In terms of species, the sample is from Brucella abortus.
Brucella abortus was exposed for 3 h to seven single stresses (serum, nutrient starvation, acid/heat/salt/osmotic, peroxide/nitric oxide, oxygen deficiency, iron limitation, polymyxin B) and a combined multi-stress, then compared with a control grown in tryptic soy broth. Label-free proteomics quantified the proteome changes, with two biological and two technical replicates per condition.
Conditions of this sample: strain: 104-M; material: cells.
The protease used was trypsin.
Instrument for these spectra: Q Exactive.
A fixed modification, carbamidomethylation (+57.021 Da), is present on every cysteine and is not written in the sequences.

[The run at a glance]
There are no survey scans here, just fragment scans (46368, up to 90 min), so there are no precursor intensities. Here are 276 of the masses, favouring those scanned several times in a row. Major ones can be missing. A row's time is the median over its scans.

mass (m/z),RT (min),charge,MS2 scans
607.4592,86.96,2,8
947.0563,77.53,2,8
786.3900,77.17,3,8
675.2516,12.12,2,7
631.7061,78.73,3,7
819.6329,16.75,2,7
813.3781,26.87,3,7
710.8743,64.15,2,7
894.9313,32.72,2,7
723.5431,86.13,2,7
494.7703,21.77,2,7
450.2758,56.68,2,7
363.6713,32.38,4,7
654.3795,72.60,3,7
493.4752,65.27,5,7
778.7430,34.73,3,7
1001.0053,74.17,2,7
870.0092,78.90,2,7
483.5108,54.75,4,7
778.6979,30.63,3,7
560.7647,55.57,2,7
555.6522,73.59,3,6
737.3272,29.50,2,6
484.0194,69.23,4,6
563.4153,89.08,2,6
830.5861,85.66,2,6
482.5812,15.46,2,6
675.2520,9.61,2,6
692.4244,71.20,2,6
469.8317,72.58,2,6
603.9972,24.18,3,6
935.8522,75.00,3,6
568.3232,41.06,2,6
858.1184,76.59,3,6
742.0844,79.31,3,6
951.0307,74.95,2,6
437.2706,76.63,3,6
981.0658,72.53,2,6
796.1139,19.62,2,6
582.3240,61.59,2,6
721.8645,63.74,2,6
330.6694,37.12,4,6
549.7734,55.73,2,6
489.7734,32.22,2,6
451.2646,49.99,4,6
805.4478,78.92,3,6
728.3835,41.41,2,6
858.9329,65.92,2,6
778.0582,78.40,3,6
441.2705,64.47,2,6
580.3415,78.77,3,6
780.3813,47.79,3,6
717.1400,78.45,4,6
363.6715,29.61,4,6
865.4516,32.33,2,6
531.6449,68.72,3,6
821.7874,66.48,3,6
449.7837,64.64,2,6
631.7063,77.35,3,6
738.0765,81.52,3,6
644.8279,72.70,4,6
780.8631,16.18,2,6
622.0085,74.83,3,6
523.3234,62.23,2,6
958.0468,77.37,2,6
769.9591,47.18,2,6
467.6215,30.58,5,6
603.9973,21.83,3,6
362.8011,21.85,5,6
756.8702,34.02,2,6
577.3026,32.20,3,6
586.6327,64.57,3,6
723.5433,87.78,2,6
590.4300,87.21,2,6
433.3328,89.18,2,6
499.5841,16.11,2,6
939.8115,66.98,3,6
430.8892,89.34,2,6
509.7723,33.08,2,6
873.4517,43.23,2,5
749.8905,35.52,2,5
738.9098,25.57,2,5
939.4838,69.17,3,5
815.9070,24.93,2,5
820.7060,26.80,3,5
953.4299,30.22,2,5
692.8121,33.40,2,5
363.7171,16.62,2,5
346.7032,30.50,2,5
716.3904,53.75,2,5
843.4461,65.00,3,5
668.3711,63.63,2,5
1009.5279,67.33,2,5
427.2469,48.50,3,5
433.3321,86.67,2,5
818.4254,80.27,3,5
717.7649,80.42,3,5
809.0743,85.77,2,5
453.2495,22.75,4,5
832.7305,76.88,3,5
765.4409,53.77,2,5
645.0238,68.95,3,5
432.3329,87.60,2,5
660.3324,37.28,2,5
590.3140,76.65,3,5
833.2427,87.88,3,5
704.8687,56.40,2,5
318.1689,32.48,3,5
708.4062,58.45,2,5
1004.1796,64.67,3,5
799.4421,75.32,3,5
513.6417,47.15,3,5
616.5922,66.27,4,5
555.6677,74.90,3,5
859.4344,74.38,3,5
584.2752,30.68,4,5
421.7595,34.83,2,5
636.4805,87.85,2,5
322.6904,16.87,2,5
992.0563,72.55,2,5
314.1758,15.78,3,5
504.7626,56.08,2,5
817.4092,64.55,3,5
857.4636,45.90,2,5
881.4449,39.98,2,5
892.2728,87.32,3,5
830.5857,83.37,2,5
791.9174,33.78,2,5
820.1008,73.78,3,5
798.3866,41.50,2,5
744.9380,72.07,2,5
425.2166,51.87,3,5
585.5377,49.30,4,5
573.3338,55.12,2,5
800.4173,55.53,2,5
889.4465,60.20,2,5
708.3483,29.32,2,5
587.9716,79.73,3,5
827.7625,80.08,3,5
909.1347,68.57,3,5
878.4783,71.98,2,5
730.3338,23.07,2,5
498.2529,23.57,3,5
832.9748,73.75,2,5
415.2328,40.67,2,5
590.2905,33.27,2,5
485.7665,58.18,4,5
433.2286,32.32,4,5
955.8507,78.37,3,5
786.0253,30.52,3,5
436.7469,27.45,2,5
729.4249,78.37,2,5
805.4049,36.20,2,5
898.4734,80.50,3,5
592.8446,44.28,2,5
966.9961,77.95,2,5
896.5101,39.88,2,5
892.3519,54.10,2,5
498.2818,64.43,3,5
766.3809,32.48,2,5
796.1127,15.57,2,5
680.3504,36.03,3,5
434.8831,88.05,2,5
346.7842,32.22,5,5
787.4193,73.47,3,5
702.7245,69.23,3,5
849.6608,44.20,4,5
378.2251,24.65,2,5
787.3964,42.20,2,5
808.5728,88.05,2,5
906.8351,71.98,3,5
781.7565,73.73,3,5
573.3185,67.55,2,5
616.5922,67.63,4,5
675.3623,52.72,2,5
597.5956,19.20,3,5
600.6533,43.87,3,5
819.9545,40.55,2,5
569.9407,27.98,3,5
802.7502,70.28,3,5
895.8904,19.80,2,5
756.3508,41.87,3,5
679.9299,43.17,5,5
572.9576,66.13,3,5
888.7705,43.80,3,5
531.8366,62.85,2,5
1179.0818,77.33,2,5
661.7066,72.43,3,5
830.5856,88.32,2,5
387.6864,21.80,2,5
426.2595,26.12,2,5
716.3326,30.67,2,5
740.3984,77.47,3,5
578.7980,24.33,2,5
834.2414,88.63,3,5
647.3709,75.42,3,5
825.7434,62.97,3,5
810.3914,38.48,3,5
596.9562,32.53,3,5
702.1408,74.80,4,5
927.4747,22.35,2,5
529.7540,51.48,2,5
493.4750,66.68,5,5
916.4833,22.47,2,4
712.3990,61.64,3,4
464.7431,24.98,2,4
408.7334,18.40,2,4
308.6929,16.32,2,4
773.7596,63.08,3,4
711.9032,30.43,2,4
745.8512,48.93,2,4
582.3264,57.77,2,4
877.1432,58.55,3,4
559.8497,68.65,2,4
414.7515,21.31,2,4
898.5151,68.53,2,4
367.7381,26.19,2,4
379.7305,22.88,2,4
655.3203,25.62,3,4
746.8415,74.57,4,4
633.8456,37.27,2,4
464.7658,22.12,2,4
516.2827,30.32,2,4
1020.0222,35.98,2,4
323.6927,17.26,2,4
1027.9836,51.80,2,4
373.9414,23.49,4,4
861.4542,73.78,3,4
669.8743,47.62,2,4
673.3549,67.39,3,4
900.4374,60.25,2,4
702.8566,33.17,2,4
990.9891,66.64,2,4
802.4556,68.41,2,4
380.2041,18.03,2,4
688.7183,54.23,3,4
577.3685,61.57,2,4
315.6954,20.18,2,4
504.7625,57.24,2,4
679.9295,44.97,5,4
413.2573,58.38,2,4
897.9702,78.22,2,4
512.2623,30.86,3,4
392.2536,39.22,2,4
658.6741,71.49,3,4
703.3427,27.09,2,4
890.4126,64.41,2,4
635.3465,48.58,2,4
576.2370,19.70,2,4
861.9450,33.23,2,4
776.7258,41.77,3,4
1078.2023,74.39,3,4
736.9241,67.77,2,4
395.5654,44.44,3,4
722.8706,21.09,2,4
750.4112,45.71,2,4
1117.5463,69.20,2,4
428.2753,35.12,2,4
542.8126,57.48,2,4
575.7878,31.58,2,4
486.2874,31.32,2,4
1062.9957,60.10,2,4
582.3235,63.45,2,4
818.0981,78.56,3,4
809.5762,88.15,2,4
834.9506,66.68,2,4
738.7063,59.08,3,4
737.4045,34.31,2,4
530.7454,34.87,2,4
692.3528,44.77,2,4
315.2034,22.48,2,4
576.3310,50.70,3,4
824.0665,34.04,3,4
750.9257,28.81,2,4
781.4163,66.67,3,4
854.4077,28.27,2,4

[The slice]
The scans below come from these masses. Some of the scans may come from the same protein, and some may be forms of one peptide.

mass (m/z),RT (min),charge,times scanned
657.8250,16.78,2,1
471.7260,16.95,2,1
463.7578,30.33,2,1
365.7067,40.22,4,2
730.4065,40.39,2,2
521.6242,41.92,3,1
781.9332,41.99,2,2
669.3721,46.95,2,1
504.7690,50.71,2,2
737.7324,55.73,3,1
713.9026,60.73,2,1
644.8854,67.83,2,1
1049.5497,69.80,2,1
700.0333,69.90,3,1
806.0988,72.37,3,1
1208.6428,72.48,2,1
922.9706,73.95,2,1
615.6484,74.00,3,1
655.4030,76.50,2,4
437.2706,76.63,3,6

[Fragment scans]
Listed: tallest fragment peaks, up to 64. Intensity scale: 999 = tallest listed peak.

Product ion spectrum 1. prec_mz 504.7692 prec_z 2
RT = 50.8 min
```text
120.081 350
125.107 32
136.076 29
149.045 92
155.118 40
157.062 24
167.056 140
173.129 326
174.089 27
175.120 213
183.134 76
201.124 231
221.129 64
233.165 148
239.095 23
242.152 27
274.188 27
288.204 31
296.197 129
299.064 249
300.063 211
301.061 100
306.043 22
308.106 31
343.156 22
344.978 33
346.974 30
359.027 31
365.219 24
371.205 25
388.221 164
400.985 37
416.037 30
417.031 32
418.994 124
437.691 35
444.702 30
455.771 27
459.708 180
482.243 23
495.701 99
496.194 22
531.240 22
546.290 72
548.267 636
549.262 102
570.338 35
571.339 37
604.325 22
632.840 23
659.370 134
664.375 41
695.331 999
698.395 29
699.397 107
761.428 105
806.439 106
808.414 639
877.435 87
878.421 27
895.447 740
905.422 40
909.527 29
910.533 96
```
Assigned peaks: 120.081 -> Imm-F, 173.129 -> a2+, 175.120 -> y1+, 201.124 -> b2+, 274.188 -> y2+, 296.197 -> b3-H2O+, 308.106 -> internal-FC, 371.205 -> y3-NH3+, 531.240 -> y4-NH3+, 548.267 -> y4+, 695.331 -> y5+, 808.414 -> y6+, 877.435 -> y7-H2O+, 878.421 -> y7-NH3+, 895.447 -> y7+
Best candidate: LSLFCNVR (confidence 0.99)
Source protein: CTP synthase (pyrG, Q57D05)

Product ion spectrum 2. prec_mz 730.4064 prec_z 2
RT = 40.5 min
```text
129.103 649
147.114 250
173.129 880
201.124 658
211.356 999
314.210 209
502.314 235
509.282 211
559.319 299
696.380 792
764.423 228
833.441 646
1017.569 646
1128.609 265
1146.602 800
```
Assigned peaks: 129.103 -> y1-H2O+, 147.114 -> y1+, 173.129 -> a2+, 201.124 -> b2+, 314.210 -> b3+, 509.282 -> y10++, 559.319 -> y6+, 696.380 -> y7+, 764.423 -> b7+, 833.441 -> y8+, 1017.569 -> y10+, 1128.609 -> b11+, 1146.602 -> y11+
Best candidate: SLIEALHHGGLANK (confidence 0.99)
Source protein: CTP synthase (pyrG, Q57D05)

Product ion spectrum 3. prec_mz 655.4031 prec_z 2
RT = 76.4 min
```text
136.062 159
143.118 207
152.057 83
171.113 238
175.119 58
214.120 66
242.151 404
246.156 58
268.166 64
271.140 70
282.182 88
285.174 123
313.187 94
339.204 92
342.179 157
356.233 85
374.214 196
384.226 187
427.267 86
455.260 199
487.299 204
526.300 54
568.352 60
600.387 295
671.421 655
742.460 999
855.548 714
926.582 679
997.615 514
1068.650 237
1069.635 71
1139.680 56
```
Assigned peaks: 143.118 -> a2+, 171.113 -> b2+, 175.119 -> y1+, 214.120 -> internal-AAA, 242.151 -> b3+, 246.156 -> y2+, 313.187 -> b4+, 356.233 -> a5+, 374.214 -> y3+, 384.226 -> b5+, 427.267 -> a6+, 455.260 -> b6+, 487.299 -> y4+, 568.352 -> b7+, 600.387 -> y5+, 671.421 -> y6+, 742.460 -> y7+, 855.548 -> y8+, 926.582 -> y9+, 997.615 -> y10+, 1068.650 -> y11+, 1139.680 -> y12+
Best candidate: GIAAAALAALLQAR (confidence 0.99)
Source protein: CTP synthase (pyrG, Q57D05)

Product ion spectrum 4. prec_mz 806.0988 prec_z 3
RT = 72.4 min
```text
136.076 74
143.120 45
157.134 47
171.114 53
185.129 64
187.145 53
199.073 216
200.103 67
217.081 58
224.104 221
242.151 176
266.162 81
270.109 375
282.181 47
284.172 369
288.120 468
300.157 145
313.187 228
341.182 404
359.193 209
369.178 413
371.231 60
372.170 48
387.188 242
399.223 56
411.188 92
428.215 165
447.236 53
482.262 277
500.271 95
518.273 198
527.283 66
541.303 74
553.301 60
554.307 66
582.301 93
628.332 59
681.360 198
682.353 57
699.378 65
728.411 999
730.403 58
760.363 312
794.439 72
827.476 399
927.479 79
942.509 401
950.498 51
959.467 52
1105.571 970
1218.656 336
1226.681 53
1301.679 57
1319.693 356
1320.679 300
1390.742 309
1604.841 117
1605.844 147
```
Assigned peaks: 136.076 -> Imm-Y, 143.120 -> internal-AV-CO, 157.134 -> internal-AL-CO, 171.114 -> internal-AV, 185.129 -> internal-AL, 199.073 -> b2-H2O+, 200.103 -> internal-QA, 217.081 -> b2+, 242.151 -> internal-IQ, 266.162 -> y2-H2O+, 270.109 -> b3-H2O+, 282.181 -> internal-PIA, 284.172 -> y2+, 288.120 -> b3+, 300.157 -> internal-ALD, 313.187 -> internal-IQA, 359.193 -> a4+, 369.178 -> b4-H2O+, 371.231 -> internal-SAVI, 372.170 -> internal-AYH, 387.188 -> b4+, 399.223 -> internal-ALDV, 428.215 -> internal-QALD, 447.236 -> y3+, 482.262 -> b5-H2O+, 500.271 -> b5+, 518.273 -> y4+, 582.301 -> internal-PIAYH, 628.332 -> b6+, 681.360 -> b7-H2O+, 728.411 -> y6+, 794.439 -> b8-H2O+, 827.476 -> y7+, 927.479 -> b9+, 942.509 -> y8+, 950.498 -> y17-NH3++, 1105.571 -> y9+, 1218.656 -> y10+, 1301.679 -> y11-H2O+, 1319.693 -> y11+, 1390.742 -> y12+, 1604.841 -> y14+, 1605.844 -> y14+ M+1
Best candidate: ESAVIQALDVATIYDVPIAYHK (confidence 0.99)
Source protein: CTP synthase (pyrG, Q57D05)

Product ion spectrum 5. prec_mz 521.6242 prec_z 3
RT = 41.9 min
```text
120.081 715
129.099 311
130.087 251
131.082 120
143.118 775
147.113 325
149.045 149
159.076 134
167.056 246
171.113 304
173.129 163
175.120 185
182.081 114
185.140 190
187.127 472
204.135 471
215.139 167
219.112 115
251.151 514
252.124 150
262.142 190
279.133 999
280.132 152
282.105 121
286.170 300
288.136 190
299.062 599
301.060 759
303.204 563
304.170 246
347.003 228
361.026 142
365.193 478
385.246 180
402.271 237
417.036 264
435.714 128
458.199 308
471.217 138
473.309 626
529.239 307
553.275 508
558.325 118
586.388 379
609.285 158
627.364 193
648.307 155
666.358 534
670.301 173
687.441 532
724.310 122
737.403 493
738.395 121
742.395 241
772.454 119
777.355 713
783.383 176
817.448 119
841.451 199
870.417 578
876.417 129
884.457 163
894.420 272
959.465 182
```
Assigned peaks: 130.087 -> y1-NH3+, 147.113 -> y1+, 204.135 -> y2+, 251.151 -> b2+, 303.204 -> y3+, 365.193 -> b3+, 385.246 -> y4-NH3+, 402.271 -> y4+, 473.309 -> y5+, 586.388 -> y6+, 648.307 -> b6+, 687.441 -> y7+, 777.355 -> b7+, 876.417 -> b8+, 959.465 -> b9-H2O+
Best candidate: LHNPEGEVTIAVVGK (confidence 0.99)
Source protein: CTP synthase (pyrG, Q57D05)

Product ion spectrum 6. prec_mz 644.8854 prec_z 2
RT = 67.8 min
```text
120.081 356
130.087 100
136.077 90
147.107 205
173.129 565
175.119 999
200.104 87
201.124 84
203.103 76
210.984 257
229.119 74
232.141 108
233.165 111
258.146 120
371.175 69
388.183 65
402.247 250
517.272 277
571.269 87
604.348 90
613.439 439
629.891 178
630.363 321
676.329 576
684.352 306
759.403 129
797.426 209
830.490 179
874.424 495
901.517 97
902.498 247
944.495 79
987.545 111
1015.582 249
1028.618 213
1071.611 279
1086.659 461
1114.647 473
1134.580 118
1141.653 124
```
Assigned peaks: 173.129 -> a2+, 175.119 -> y1+, 201.124 -> b2+, 258.146 -> b3+, 613.439 -> y5+, 676.329 -> b7+, 901.517 -> y8-NH3+, 902.498 -> b9+, 1015.582 -> b10+, 1071.611 -> y10-NH3+, 1086.659 -> a11+, 1114.647 -> b11+
Best candidate: SIGIAPDILLVR with a sodium ion in place of a proton (+21.982 Da) (unlocalised) (confidence 0.90)
Source protein: CTP synthase (pyrG, Q57D05)

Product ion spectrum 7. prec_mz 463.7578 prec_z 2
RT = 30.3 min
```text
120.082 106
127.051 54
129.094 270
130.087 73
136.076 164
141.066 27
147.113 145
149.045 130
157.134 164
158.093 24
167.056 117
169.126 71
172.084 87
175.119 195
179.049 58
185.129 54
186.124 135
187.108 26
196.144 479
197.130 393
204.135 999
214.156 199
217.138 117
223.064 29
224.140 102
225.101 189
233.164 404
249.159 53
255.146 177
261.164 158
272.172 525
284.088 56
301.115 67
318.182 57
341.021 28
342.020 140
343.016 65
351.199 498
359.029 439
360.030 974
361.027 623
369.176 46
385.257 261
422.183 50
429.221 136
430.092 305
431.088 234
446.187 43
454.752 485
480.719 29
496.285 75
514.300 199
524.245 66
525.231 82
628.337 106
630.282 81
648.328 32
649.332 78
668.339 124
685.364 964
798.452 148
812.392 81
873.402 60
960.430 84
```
Assigned peaks: 158.093 -> y1-NH3+, 175.119 -> y1+, 214.156 -> a2+, 224.140 -> b2-H2O+, 255.146 -> y2-NH3+, 272.172 -> y2+, 301.115 -> internal-GNE, 385.257 -> y3+, 454.752 -> precursor-H2O++, 496.285 -> y4-H2O+, 514.300 -> y4+, 524.245 -> b5-H2O+, 525.231 -> b5-NH3+, 628.337 -> y5+, 668.339 -> y6-NH3+, 685.364 -> y6+, 798.452 -> y7+
Best candidate: QLGNELPR (confidence 0.99)
Source protein: CTP synthase (pyrG, Q57D05)

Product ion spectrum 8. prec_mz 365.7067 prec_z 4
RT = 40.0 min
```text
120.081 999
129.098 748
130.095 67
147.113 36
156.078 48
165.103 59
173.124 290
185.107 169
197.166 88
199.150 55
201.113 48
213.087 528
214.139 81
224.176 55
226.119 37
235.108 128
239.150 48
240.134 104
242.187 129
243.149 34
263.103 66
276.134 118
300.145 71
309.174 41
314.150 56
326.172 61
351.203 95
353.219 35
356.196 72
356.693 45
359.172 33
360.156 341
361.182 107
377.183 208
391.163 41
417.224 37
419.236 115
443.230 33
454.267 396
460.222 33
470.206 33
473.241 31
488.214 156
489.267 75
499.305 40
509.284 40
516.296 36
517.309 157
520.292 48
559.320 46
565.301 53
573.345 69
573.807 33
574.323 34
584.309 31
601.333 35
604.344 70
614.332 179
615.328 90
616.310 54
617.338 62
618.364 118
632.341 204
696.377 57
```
The same neutral mass as scan 2, at another charge. The peaks in common include scan 2's y1+, y6+, y7+ and y10++.
Assigned peaks: 147.113 -> y1+, 417.224 -> y8++, 509.284 -> y10++, 559.320 -> y6+, 573.807 -> y11++, 696.377 -> y7+
Best candidate: SLIEALHHGGLANK (confidence 0.90)
Source protein: CTP synthase (pyrG, Q57D05)

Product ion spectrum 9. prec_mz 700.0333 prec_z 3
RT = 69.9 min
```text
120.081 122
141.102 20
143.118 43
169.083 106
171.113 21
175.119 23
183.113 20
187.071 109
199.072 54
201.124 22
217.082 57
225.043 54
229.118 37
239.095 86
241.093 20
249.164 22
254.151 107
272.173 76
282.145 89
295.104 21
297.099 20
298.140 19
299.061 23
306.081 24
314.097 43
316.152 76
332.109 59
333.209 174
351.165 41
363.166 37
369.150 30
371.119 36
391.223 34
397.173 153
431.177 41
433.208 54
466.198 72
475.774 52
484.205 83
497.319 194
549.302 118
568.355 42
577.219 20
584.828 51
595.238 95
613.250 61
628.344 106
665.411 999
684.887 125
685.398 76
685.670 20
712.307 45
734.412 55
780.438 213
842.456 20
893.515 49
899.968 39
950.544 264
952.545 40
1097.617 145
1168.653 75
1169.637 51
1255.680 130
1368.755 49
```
Assigned peaks: 120.081 -> Imm-F, 143.118 -> internal-GL-CO, 171.113 -> internal-GL, 175.119 -> y1+, 183.113 -> internal-LS-H2O, 187.071 -> b2+, 199.072 -> internal-SE-H2O, 201.124 -> internal-LS, 217.082 -> internal-SE, 229.118 -> internal-LD, 249.164 -> y4++, 272.173 -> y2+, 282.145 -> b3-H2O+, 298.140 -> internal-LDS-H2O, 314.097 -> internal-DSE-H2O, 316.152 -> internal-LDS, 332.109 -> internal-DSE, 333.209 -> y6++, 363.166 -> internal-SAFG, 397.173 -> b4-H2O+, 431.177 -> internal-DSEV, 433.208 -> internal-FGID, 475.774 -> y9++, 484.205 -> b5-H2O+, 497.319 -> y4+, 549.302 -> y10++, 568.355 -> y5+, 584.828 -> y11++, 613.250 -> b6-H2O+, 628.344 -> y12++, 665.411 -> y6+, 684.887 -> y13++, 712.307 -> b7-H2O+, 734.412 -> y14++, 780.438 -> y7+, 842.456 -> y16++, 893.515 -> y8+, 899.968 -> y17++, 950.544 -> y9+, 1097.617 -> y10+, 1168.653 -> y11+, 1255.680 -> y12+, 1368.755 -> y13+
Best candidate: EGLDSEVLSAFGIDPAPKPR (confidence 0.99)
Source protein: CTP synthase (pyrG, Q57D05)

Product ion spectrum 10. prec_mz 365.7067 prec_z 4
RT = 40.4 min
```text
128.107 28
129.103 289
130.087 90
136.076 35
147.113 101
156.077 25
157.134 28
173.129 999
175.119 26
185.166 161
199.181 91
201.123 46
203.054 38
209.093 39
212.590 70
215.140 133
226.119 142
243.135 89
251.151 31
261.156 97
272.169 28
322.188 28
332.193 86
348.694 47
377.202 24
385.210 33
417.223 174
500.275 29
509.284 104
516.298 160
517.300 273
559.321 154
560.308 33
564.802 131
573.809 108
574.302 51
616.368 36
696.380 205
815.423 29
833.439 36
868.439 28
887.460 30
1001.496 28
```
The same precursor as scan 8 and at about the same time. The peaks in common include that scan's y1+, y6+, y7+, y8++, y10++ and y11++.
Assigned peaks: 129.103 -> y1-H2O+, 130.087 -> y1-NH3+, 147.113 -> y1+, 173.129 -> a2+, 201.123 -> b2+, 215.140 -> internal-IE-CO, 243.135 -> internal-IE, 251.151 -> internal-LH, 261.156 -> y2+, 322.188 -> internal-ALH, 332.193 -> y3+, 348.694 -> y7++, 417.223 -> y8++, 509.284 -> y10++, 559.321 -> y6+, 573.809 -> y11++, 696.380 -> y7+, 833.439 -> y8+
Best candidate: SLIEALHHGGLANK (confidence 0.99)
Source protein: CTP synthase (pyrG, Q57D05)

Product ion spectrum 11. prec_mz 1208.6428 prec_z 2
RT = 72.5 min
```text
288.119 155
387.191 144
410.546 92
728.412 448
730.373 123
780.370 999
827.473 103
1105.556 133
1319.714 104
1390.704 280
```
Same neutral mass as scan 4, at another charge and at about the same time. Shared peaks include scan 4's b3+, b4+, y6+, y7+, y9+ and y11+.
Assigned peaks: 288.119 -> b3+, 387.191 -> b4+, 728.412 -> y6+, 827.473 -> y7+, 1105.556 -> y9+, 1319.714 -> y11+
Best candidate: ESAVIQALDVATIYDVPIAYHK (confidence 0.90)
Source protein: CTP synthase (pyrG, Q57D05)

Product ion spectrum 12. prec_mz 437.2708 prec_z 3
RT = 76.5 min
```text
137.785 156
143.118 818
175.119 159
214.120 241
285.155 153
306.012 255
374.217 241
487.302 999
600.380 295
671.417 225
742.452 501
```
Same neutral mass as scan 3, in a different charge state and at about the same time. Shared peaks include scan 3's y1+, y3+, y4+, y5+, y6+ and y7+.
Assigned peaks: 143.118 -> a2+, 175.119 -> y1+, 214.120 -> internal-AAA, 285.155 -> internal-AAAA, 374.217 -> y3+, 487.302 -> y4+, 600.380 -> y5+, 671.417 -> y6+, 742.452 -> y7+
Best candidate: GIAAAALAALLQAR (confidence 0.90)
Source protein: CTP synthase (pyrG, Q57D05)

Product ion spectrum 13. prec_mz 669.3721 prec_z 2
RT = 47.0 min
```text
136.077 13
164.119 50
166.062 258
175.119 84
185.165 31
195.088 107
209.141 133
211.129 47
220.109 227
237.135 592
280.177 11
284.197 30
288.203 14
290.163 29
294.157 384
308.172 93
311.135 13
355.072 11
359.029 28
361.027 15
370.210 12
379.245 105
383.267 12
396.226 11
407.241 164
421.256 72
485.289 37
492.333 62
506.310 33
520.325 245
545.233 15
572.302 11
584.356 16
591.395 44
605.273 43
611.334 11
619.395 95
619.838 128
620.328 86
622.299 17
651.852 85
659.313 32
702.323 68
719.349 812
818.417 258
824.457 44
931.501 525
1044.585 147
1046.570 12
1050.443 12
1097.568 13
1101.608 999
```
Assigned peaks: 175.119 -> y1+, 195.088 -> internal-HG, 209.141 -> a2+, 237.135 -> b2+, 284.197 -> internal-GIL, 294.157 -> b3+, 308.172 -> internal-HGI, 379.245 -> a4+, 383.267 -> internal-GILV, 407.241 -> b4+, 421.256 -> internal-HGIL, 492.333 -> a5+, 520.325 -> b5+, 545.233 -> internal-PGGFGE, 591.395 -> a6+, 605.273 -> y6-NH3+, 619.395 -> b6+, 619.838 -> y12++, 622.299 -> y6+, 702.323 -> y7-NH3+, 719.349 -> y7+, 818.417 -> y8+, 931.501 -> y9+, 1044.585 -> y10+, 1101.608 -> y11+
Best candidate: VHGILVPGGFGER (confidence 0.99)
Source protein: CTP synthase (pyrG, Q57D05)

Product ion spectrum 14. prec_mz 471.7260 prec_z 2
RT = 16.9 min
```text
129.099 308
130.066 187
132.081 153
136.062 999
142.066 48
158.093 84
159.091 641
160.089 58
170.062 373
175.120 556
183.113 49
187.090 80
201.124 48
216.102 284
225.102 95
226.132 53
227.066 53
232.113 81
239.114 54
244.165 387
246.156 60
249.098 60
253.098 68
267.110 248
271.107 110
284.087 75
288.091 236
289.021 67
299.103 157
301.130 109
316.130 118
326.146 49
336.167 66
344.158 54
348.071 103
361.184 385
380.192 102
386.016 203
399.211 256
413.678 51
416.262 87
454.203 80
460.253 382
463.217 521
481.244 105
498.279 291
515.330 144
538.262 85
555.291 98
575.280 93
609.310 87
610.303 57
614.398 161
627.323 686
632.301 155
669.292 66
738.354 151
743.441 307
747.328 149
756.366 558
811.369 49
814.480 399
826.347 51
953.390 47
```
Assigned peaks: 158.093 -> y1-NH3+, 159.091 -> Imm-W, 175.120 -> y1+, 316.130 -> b2+, 399.211 -> y3+, 463.217 -> precursor-NH3++, 498.279 -> y4+, 609.310 -> y5-H2O+, 627.323 -> y5+, 738.354 -> y6-H2O+, 756.366 -> y6+
Best candidate: WEEVSHR (confidence 0.99)
Source protein: CTP synthase (pyrG, Q57D05)
Probably co-isolated: KAEVVAAVR (2+, m/z 471.79): 416.262 -> y4+, 515.330 -> y5+, 614.398 -> y6+, 743.441 -> y7+, 814.480 -> y8+

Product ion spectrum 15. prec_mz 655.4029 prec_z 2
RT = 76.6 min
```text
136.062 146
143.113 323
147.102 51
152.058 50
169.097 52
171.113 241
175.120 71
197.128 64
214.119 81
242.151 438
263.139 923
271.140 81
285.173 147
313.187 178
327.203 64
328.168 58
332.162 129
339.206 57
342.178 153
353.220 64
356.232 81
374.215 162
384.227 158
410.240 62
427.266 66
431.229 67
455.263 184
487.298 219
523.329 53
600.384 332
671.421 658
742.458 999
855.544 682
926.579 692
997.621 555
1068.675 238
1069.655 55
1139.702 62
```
Same precursor as scan 3 and at about the same time. Shared peaks include that scan's y4+, y5+, y6+, y7+, y8+, y9+, y10+ and y12+.
Assigned peaks: 171.113 -> b2+, 175.120 -> y1+, 214.119 -> internal-AAA, 242.151 -> b3+, 313.187 -> b4+, 327.203 -> internal-IAAA, 356.232 -> a5+, 374.215 -> y3+, 384.227 -> b5+, 427.266 -> a6+, 455.263 -> b6+, 487.298 -> y4+, 600.384 -> y5+, 671.421 -> y6+, 742.458 -> y7+, 855.544 -> y8+, 926.579 -> y9+, 997.621 -> y10+, 1139.702 -> y12+
Best candidate: GIAAAALAALLQAR (confidence 0.99)
Source protein: CTP synthase (pyrG, Q57D05)

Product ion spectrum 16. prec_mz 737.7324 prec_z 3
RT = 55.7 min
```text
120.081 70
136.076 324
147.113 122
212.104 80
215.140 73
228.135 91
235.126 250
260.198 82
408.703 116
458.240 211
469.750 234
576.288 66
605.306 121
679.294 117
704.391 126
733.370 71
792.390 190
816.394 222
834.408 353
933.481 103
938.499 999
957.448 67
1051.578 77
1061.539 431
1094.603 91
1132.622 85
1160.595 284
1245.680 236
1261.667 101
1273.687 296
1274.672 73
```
Assigned peaks: 136.076 -> Imm-Y, 147.113 -> y1+, 228.135 -> internal-VQ, 260.198 -> y2+, 408.703 -> b8-H2O++, 458.240 -> b9-H2O++, 469.750 -> y8++, 605.306 -> b5+, 704.391 -> y6+, 733.370 -> b7+, 816.394 -> b8-H2O+, 834.408 -> b8+, 933.481 -> b9+, 938.499 -> y8+, 1051.578 -> y9+, 1061.539 -> b10+, 1132.622 -> y10-H2O+, 1160.595 -> b11+, 1261.667 -> y11-NH3+, 1273.687 -> b12+
Best candidate: RGDYLGATVQVIPHVTDEIK (confidence 0.99)
Source protein: CTP synthase (pyrG, Q57D05)

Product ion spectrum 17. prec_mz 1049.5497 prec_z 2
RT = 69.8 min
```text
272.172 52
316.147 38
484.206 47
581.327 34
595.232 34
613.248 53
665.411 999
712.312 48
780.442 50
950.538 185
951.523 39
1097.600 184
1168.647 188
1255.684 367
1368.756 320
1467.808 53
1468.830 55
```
The same neutral mass as scan 9, in a different charge state and at about the same time. Recurring here: scan 9's y2+, y6+, y7+, y9+, y10+, y11+, y12+ and y13+.
Assigned peaks: 272.172 -> y2+, 484.206 -> b5-H2O+, 613.248 -> b6-H2O+, 665.411 -> y6+, 712.312 -> b7-H2O+, 780.442 -> y7+, 950.538 -> y9+, 1097.600 -> y10+, 1168.647 -> y11+, 1255.684 -> y12+, 1368.756 -> y13+, 1467.808 -> y14+
Best candidate: EGLDSEVLSAFGIDPAPKPR (confidence 0.90)
Source protein: CTP synthase (pyrG, Q57D05)

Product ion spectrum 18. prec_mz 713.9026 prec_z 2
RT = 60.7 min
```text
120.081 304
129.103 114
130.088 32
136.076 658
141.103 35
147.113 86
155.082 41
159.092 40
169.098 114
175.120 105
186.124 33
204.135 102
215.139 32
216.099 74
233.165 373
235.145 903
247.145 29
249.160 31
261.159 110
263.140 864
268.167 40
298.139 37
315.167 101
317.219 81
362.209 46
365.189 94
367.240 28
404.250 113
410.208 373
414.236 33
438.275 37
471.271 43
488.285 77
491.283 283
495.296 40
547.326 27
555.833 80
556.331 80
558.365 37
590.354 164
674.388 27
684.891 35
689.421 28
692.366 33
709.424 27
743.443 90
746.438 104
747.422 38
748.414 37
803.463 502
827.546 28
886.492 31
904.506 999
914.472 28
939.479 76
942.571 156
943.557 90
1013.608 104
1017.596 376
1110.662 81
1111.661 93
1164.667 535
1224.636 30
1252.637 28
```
Assigned peaks: 120.081 -> Imm-F, 129.103 -> y1-H2O+, 130.088 -> y1-NH3+, 136.076 -> Imm-Y, 147.113 -> y1+, 186.124 -> y2-H2O+, 204.135 -> y2+, 215.139 -> internal-IT, 216.099 -> internal-TGG, 233.165 -> internal-FI-CO, 235.145 -> a2+, 247.145 -> internal-VF, 261.159 -> internal-FI, 263.140 -> b2+, 315.167 -> internal-TGGV, 317.219 -> y3+, 362.209 -> internal-FIT, 404.250 -> y4+, 410.208 -> b3+, 491.283 -> y5+, 590.354 -> y6+, 689.421 -> y7+, 746.438 -> y8+, 803.463 -> y9+, 904.506 -> y10+, 1017.596 -> y11+, 1164.667 -> y12+
Best candidate: YVFITGGVVSSLGK (confidence 0.99)
Source protein: CTP synthase (pyrG, Q57D05)

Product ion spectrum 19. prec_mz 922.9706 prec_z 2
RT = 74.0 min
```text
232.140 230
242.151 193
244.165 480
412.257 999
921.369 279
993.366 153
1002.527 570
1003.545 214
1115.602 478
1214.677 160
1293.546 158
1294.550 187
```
Compared with scan 9, this peptide measures about 253.15 Da lighter. Shifted by that mass: that scan's y4+ to 244.165 (y2+ here), y6+ to 412.257 (y4+ here), y12+ to 1002.527 (y10+ here), y13+ to 1115.602 (y11+ here).
Assigned peaks: 244.165 -> y2+, 412.257 -> y4+, 1002.527 -> y10+, 1115.602 -> y11+, 1214.677 -> y12+
Best candidate: EGLDSEVLSAFGIDPAPK (confidence 0.90)
Source protein: CTP synthase (pyrG, Q57D05)

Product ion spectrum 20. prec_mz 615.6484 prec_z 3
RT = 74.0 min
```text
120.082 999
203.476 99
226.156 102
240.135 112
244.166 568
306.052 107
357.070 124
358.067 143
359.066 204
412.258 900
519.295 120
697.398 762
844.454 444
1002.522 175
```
The same neutral mass as scan 19, in a different charge state and at about the same time. Shared peaks include that scan's y2+, y4+ and y10+.
Assigned peaks: 120.082 -> Imm-F, 226.156 -> y2-H2O+, 244.166 -> y2+, 412.258 -> y4+, 697.398 -> y7+, 844.454 -> y8+, 1002.522 -> y10+
Best candidate: EGLDSEVLSAFGIDPAPK (confidence 0.90)
Source protein: CTP synthase (pyrG, Q57D05)

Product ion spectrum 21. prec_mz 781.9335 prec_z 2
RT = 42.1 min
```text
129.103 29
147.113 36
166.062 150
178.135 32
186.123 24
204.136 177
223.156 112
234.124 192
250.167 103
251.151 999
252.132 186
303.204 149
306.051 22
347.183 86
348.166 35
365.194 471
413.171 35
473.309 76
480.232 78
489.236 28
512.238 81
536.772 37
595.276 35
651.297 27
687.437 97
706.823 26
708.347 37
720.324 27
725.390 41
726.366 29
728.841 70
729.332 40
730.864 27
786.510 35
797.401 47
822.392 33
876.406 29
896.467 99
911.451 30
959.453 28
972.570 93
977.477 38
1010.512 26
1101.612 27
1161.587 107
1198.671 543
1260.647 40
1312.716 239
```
Same neutral mass as scan 5, in a different charge state and at about the same time. Recurring here: that scan's b2+, b3+, b8+, y1+, y2+, y3+, y5+ and y7+.
Assigned peaks: 129.103 -> y1-H2O+, 147.113 -> y1+, 186.123 -> y2-H2O+, 204.136 -> y2+, 223.156 -> a2+, 251.151 -> b2+, 303.204 -> y3+, 347.183 -> b3-H2O+, 348.166 -> b3-NH3+, 365.194 -> b3+, 413.171 -> internal-PEGE, 473.309 -> y5+, 480.232 -> b9-H2O++, 489.236 -> b9++, 512.238 -> internal-PEGEV, 536.772 -> b10-H2O++, 687.437 -> y7+, 725.390 -> y14++, 786.510 -> y8+, 876.406 -> b8+, 959.453 -> b9-H2O+, 972.570 -> y10+, 977.477 -> b9+, 1101.612 -> y11+, 1161.587 -> b11+, 1198.671 -> y12+, 1260.647 -> b12+, 1312.716 -> y13+
Best candidate: LHNPEGEVTIAVVGK (confidence 0.99)
Source protein: CTP synthase (pyrG, Q57D05)

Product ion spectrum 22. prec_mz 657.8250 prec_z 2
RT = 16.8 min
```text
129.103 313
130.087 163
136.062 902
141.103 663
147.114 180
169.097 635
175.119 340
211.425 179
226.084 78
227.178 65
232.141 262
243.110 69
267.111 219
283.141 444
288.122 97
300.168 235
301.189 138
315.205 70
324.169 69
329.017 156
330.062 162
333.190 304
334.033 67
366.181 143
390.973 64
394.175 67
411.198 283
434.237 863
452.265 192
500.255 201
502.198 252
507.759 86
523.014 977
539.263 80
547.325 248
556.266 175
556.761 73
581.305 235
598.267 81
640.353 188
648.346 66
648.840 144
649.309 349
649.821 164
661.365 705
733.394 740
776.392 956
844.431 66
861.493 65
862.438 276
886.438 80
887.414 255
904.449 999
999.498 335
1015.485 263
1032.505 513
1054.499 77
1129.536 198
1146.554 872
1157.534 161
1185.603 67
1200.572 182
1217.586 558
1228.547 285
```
Assigned peaks: 141.103 -> a2+, 169.097 -> b2+, 175.119 -> y1+, 232.141 -> y2+, 243.110 -> internal-NQ, 283.141 -> b3+, 333.190 -> y3+, 394.175 -> b4-NH3+, 411.198 -> b4+, 434.237 -> y4+, 507.759 -> y9-H2O++, 539.263 -> b5+, 547.325 -> y5+, 649.309 -> precursor-NH3++, 661.365 -> y6+, 776.392 -> y7+, 886.438 -> y8-H2O+, 904.449 -> y8+, 1015.485 -> y9-NH3+, 1032.505 -> y9+, 1129.536 -> y10-NH3+, 1146.554 -> y10+, 1200.572 -> y11-NH3+, 1217.586 -> y11+
Best candidate: PANQQDNITTGR (confidence 0.99)
Source protein: CTP synthase (pyrG, Q57D05)

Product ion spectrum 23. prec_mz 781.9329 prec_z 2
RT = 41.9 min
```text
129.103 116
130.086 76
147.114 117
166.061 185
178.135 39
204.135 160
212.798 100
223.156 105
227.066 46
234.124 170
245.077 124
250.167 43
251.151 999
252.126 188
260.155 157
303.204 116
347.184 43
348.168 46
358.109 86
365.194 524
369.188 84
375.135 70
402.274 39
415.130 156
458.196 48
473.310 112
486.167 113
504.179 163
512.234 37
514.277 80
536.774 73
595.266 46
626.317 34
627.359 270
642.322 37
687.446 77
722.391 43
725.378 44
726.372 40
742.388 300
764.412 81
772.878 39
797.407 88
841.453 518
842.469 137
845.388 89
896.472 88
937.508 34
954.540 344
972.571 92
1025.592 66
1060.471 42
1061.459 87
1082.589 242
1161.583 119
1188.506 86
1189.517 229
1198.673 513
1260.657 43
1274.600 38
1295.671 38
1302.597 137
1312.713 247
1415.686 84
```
Same neutral mass as scan 5, at another charge and at about the same time. Recurring here: that scan's b2+, b3+, y1+, y2+, y3+, y4+, y5+ and y7+.
Assigned peaks: 129.103 -> y1-H2O+, 130.086 -> y1-NH3+, 147.114 -> y1+, 204.135 -> y2+, 223.156 -> a2+, 251.151 -> b2+, 303.204 -> y3+, 347.184 -> b3-H2O+, 348.168 -> b3-NH3+, 365.194 -> b3+, 402.274 -> y4+, 473.310 -> y5+, 512.234 -> internal-PEGEV, 536.774 -> b10-H2O++, 687.446 -> y7+, 972.571 -> y10+, 1161.583 -> b11+, 1198.673 -> y12+, 1260.657 -> b12+, 1295.671 -> y13-NH3+, 1312.713 -> y13+
Best candidate: LHNPEGEVTIAVVGK (confidence 0.99)
Source protein: CTP synthase (pyrG, Q57D05)

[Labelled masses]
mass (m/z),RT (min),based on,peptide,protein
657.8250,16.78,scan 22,PANQQDNITTGR,pyrG
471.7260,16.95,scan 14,WEEVSHR,pyrG
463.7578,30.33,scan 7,QLGNELPR,pyrG
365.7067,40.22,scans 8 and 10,SLIEALHHGGLANK,pyrG
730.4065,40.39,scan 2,SLIEALHHGGLANK,pyrG
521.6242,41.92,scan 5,LHNPEGEVTIAVVGK,pyrG
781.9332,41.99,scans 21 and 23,LHNPEGEVTIAVVGK,pyrG
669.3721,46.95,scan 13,VHGILVPGGFGER,pyrG
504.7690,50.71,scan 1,LSLFCNVR,pyrG
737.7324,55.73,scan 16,RGDYLGATVQVIPHVTDEIK,pyrG
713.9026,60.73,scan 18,YVFITGGVVSSLGK,pyrG
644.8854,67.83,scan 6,"SIGIAPDILLVR plus a sodium ion in place of a proton (+21.982 Da), site not determined",pyrG
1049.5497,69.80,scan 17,EGLDSEVLSAFGIDPAPKPR,pyrG
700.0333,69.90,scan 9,EGLDSEVLSAFGIDPAPKPR,pyrG
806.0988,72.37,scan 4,ESAVIQALDVATIYDVPIAYHK,pyrG
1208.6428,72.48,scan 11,ESAVIQALDVATIYDVPIAYHK,pyrG
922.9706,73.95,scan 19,EGLDSEVLSAFGIDPAPK,pyrG
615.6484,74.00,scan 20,EGLDSEVLSAFGIDPAPK,pyrG
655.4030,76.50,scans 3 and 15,GIAAAALAALLQAR,pyrG
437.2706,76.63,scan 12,GIAAAALAALLQAR,pyrG

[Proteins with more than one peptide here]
- Scans 1, 2, 3, 4, 5, 6, 7, 8, 9, 10, 11, 12, 13, 14, 15, 16, 17, 18, 19, 20, 21, 22 and 23: 14 peptides of CTP synthase (pyrG, Q57D05). These scans cover residues 4-31, 82-93, 104-123, 158-165, 199-210, 223-272, 276-297, 307-320 and 345-357 of its 542 residues.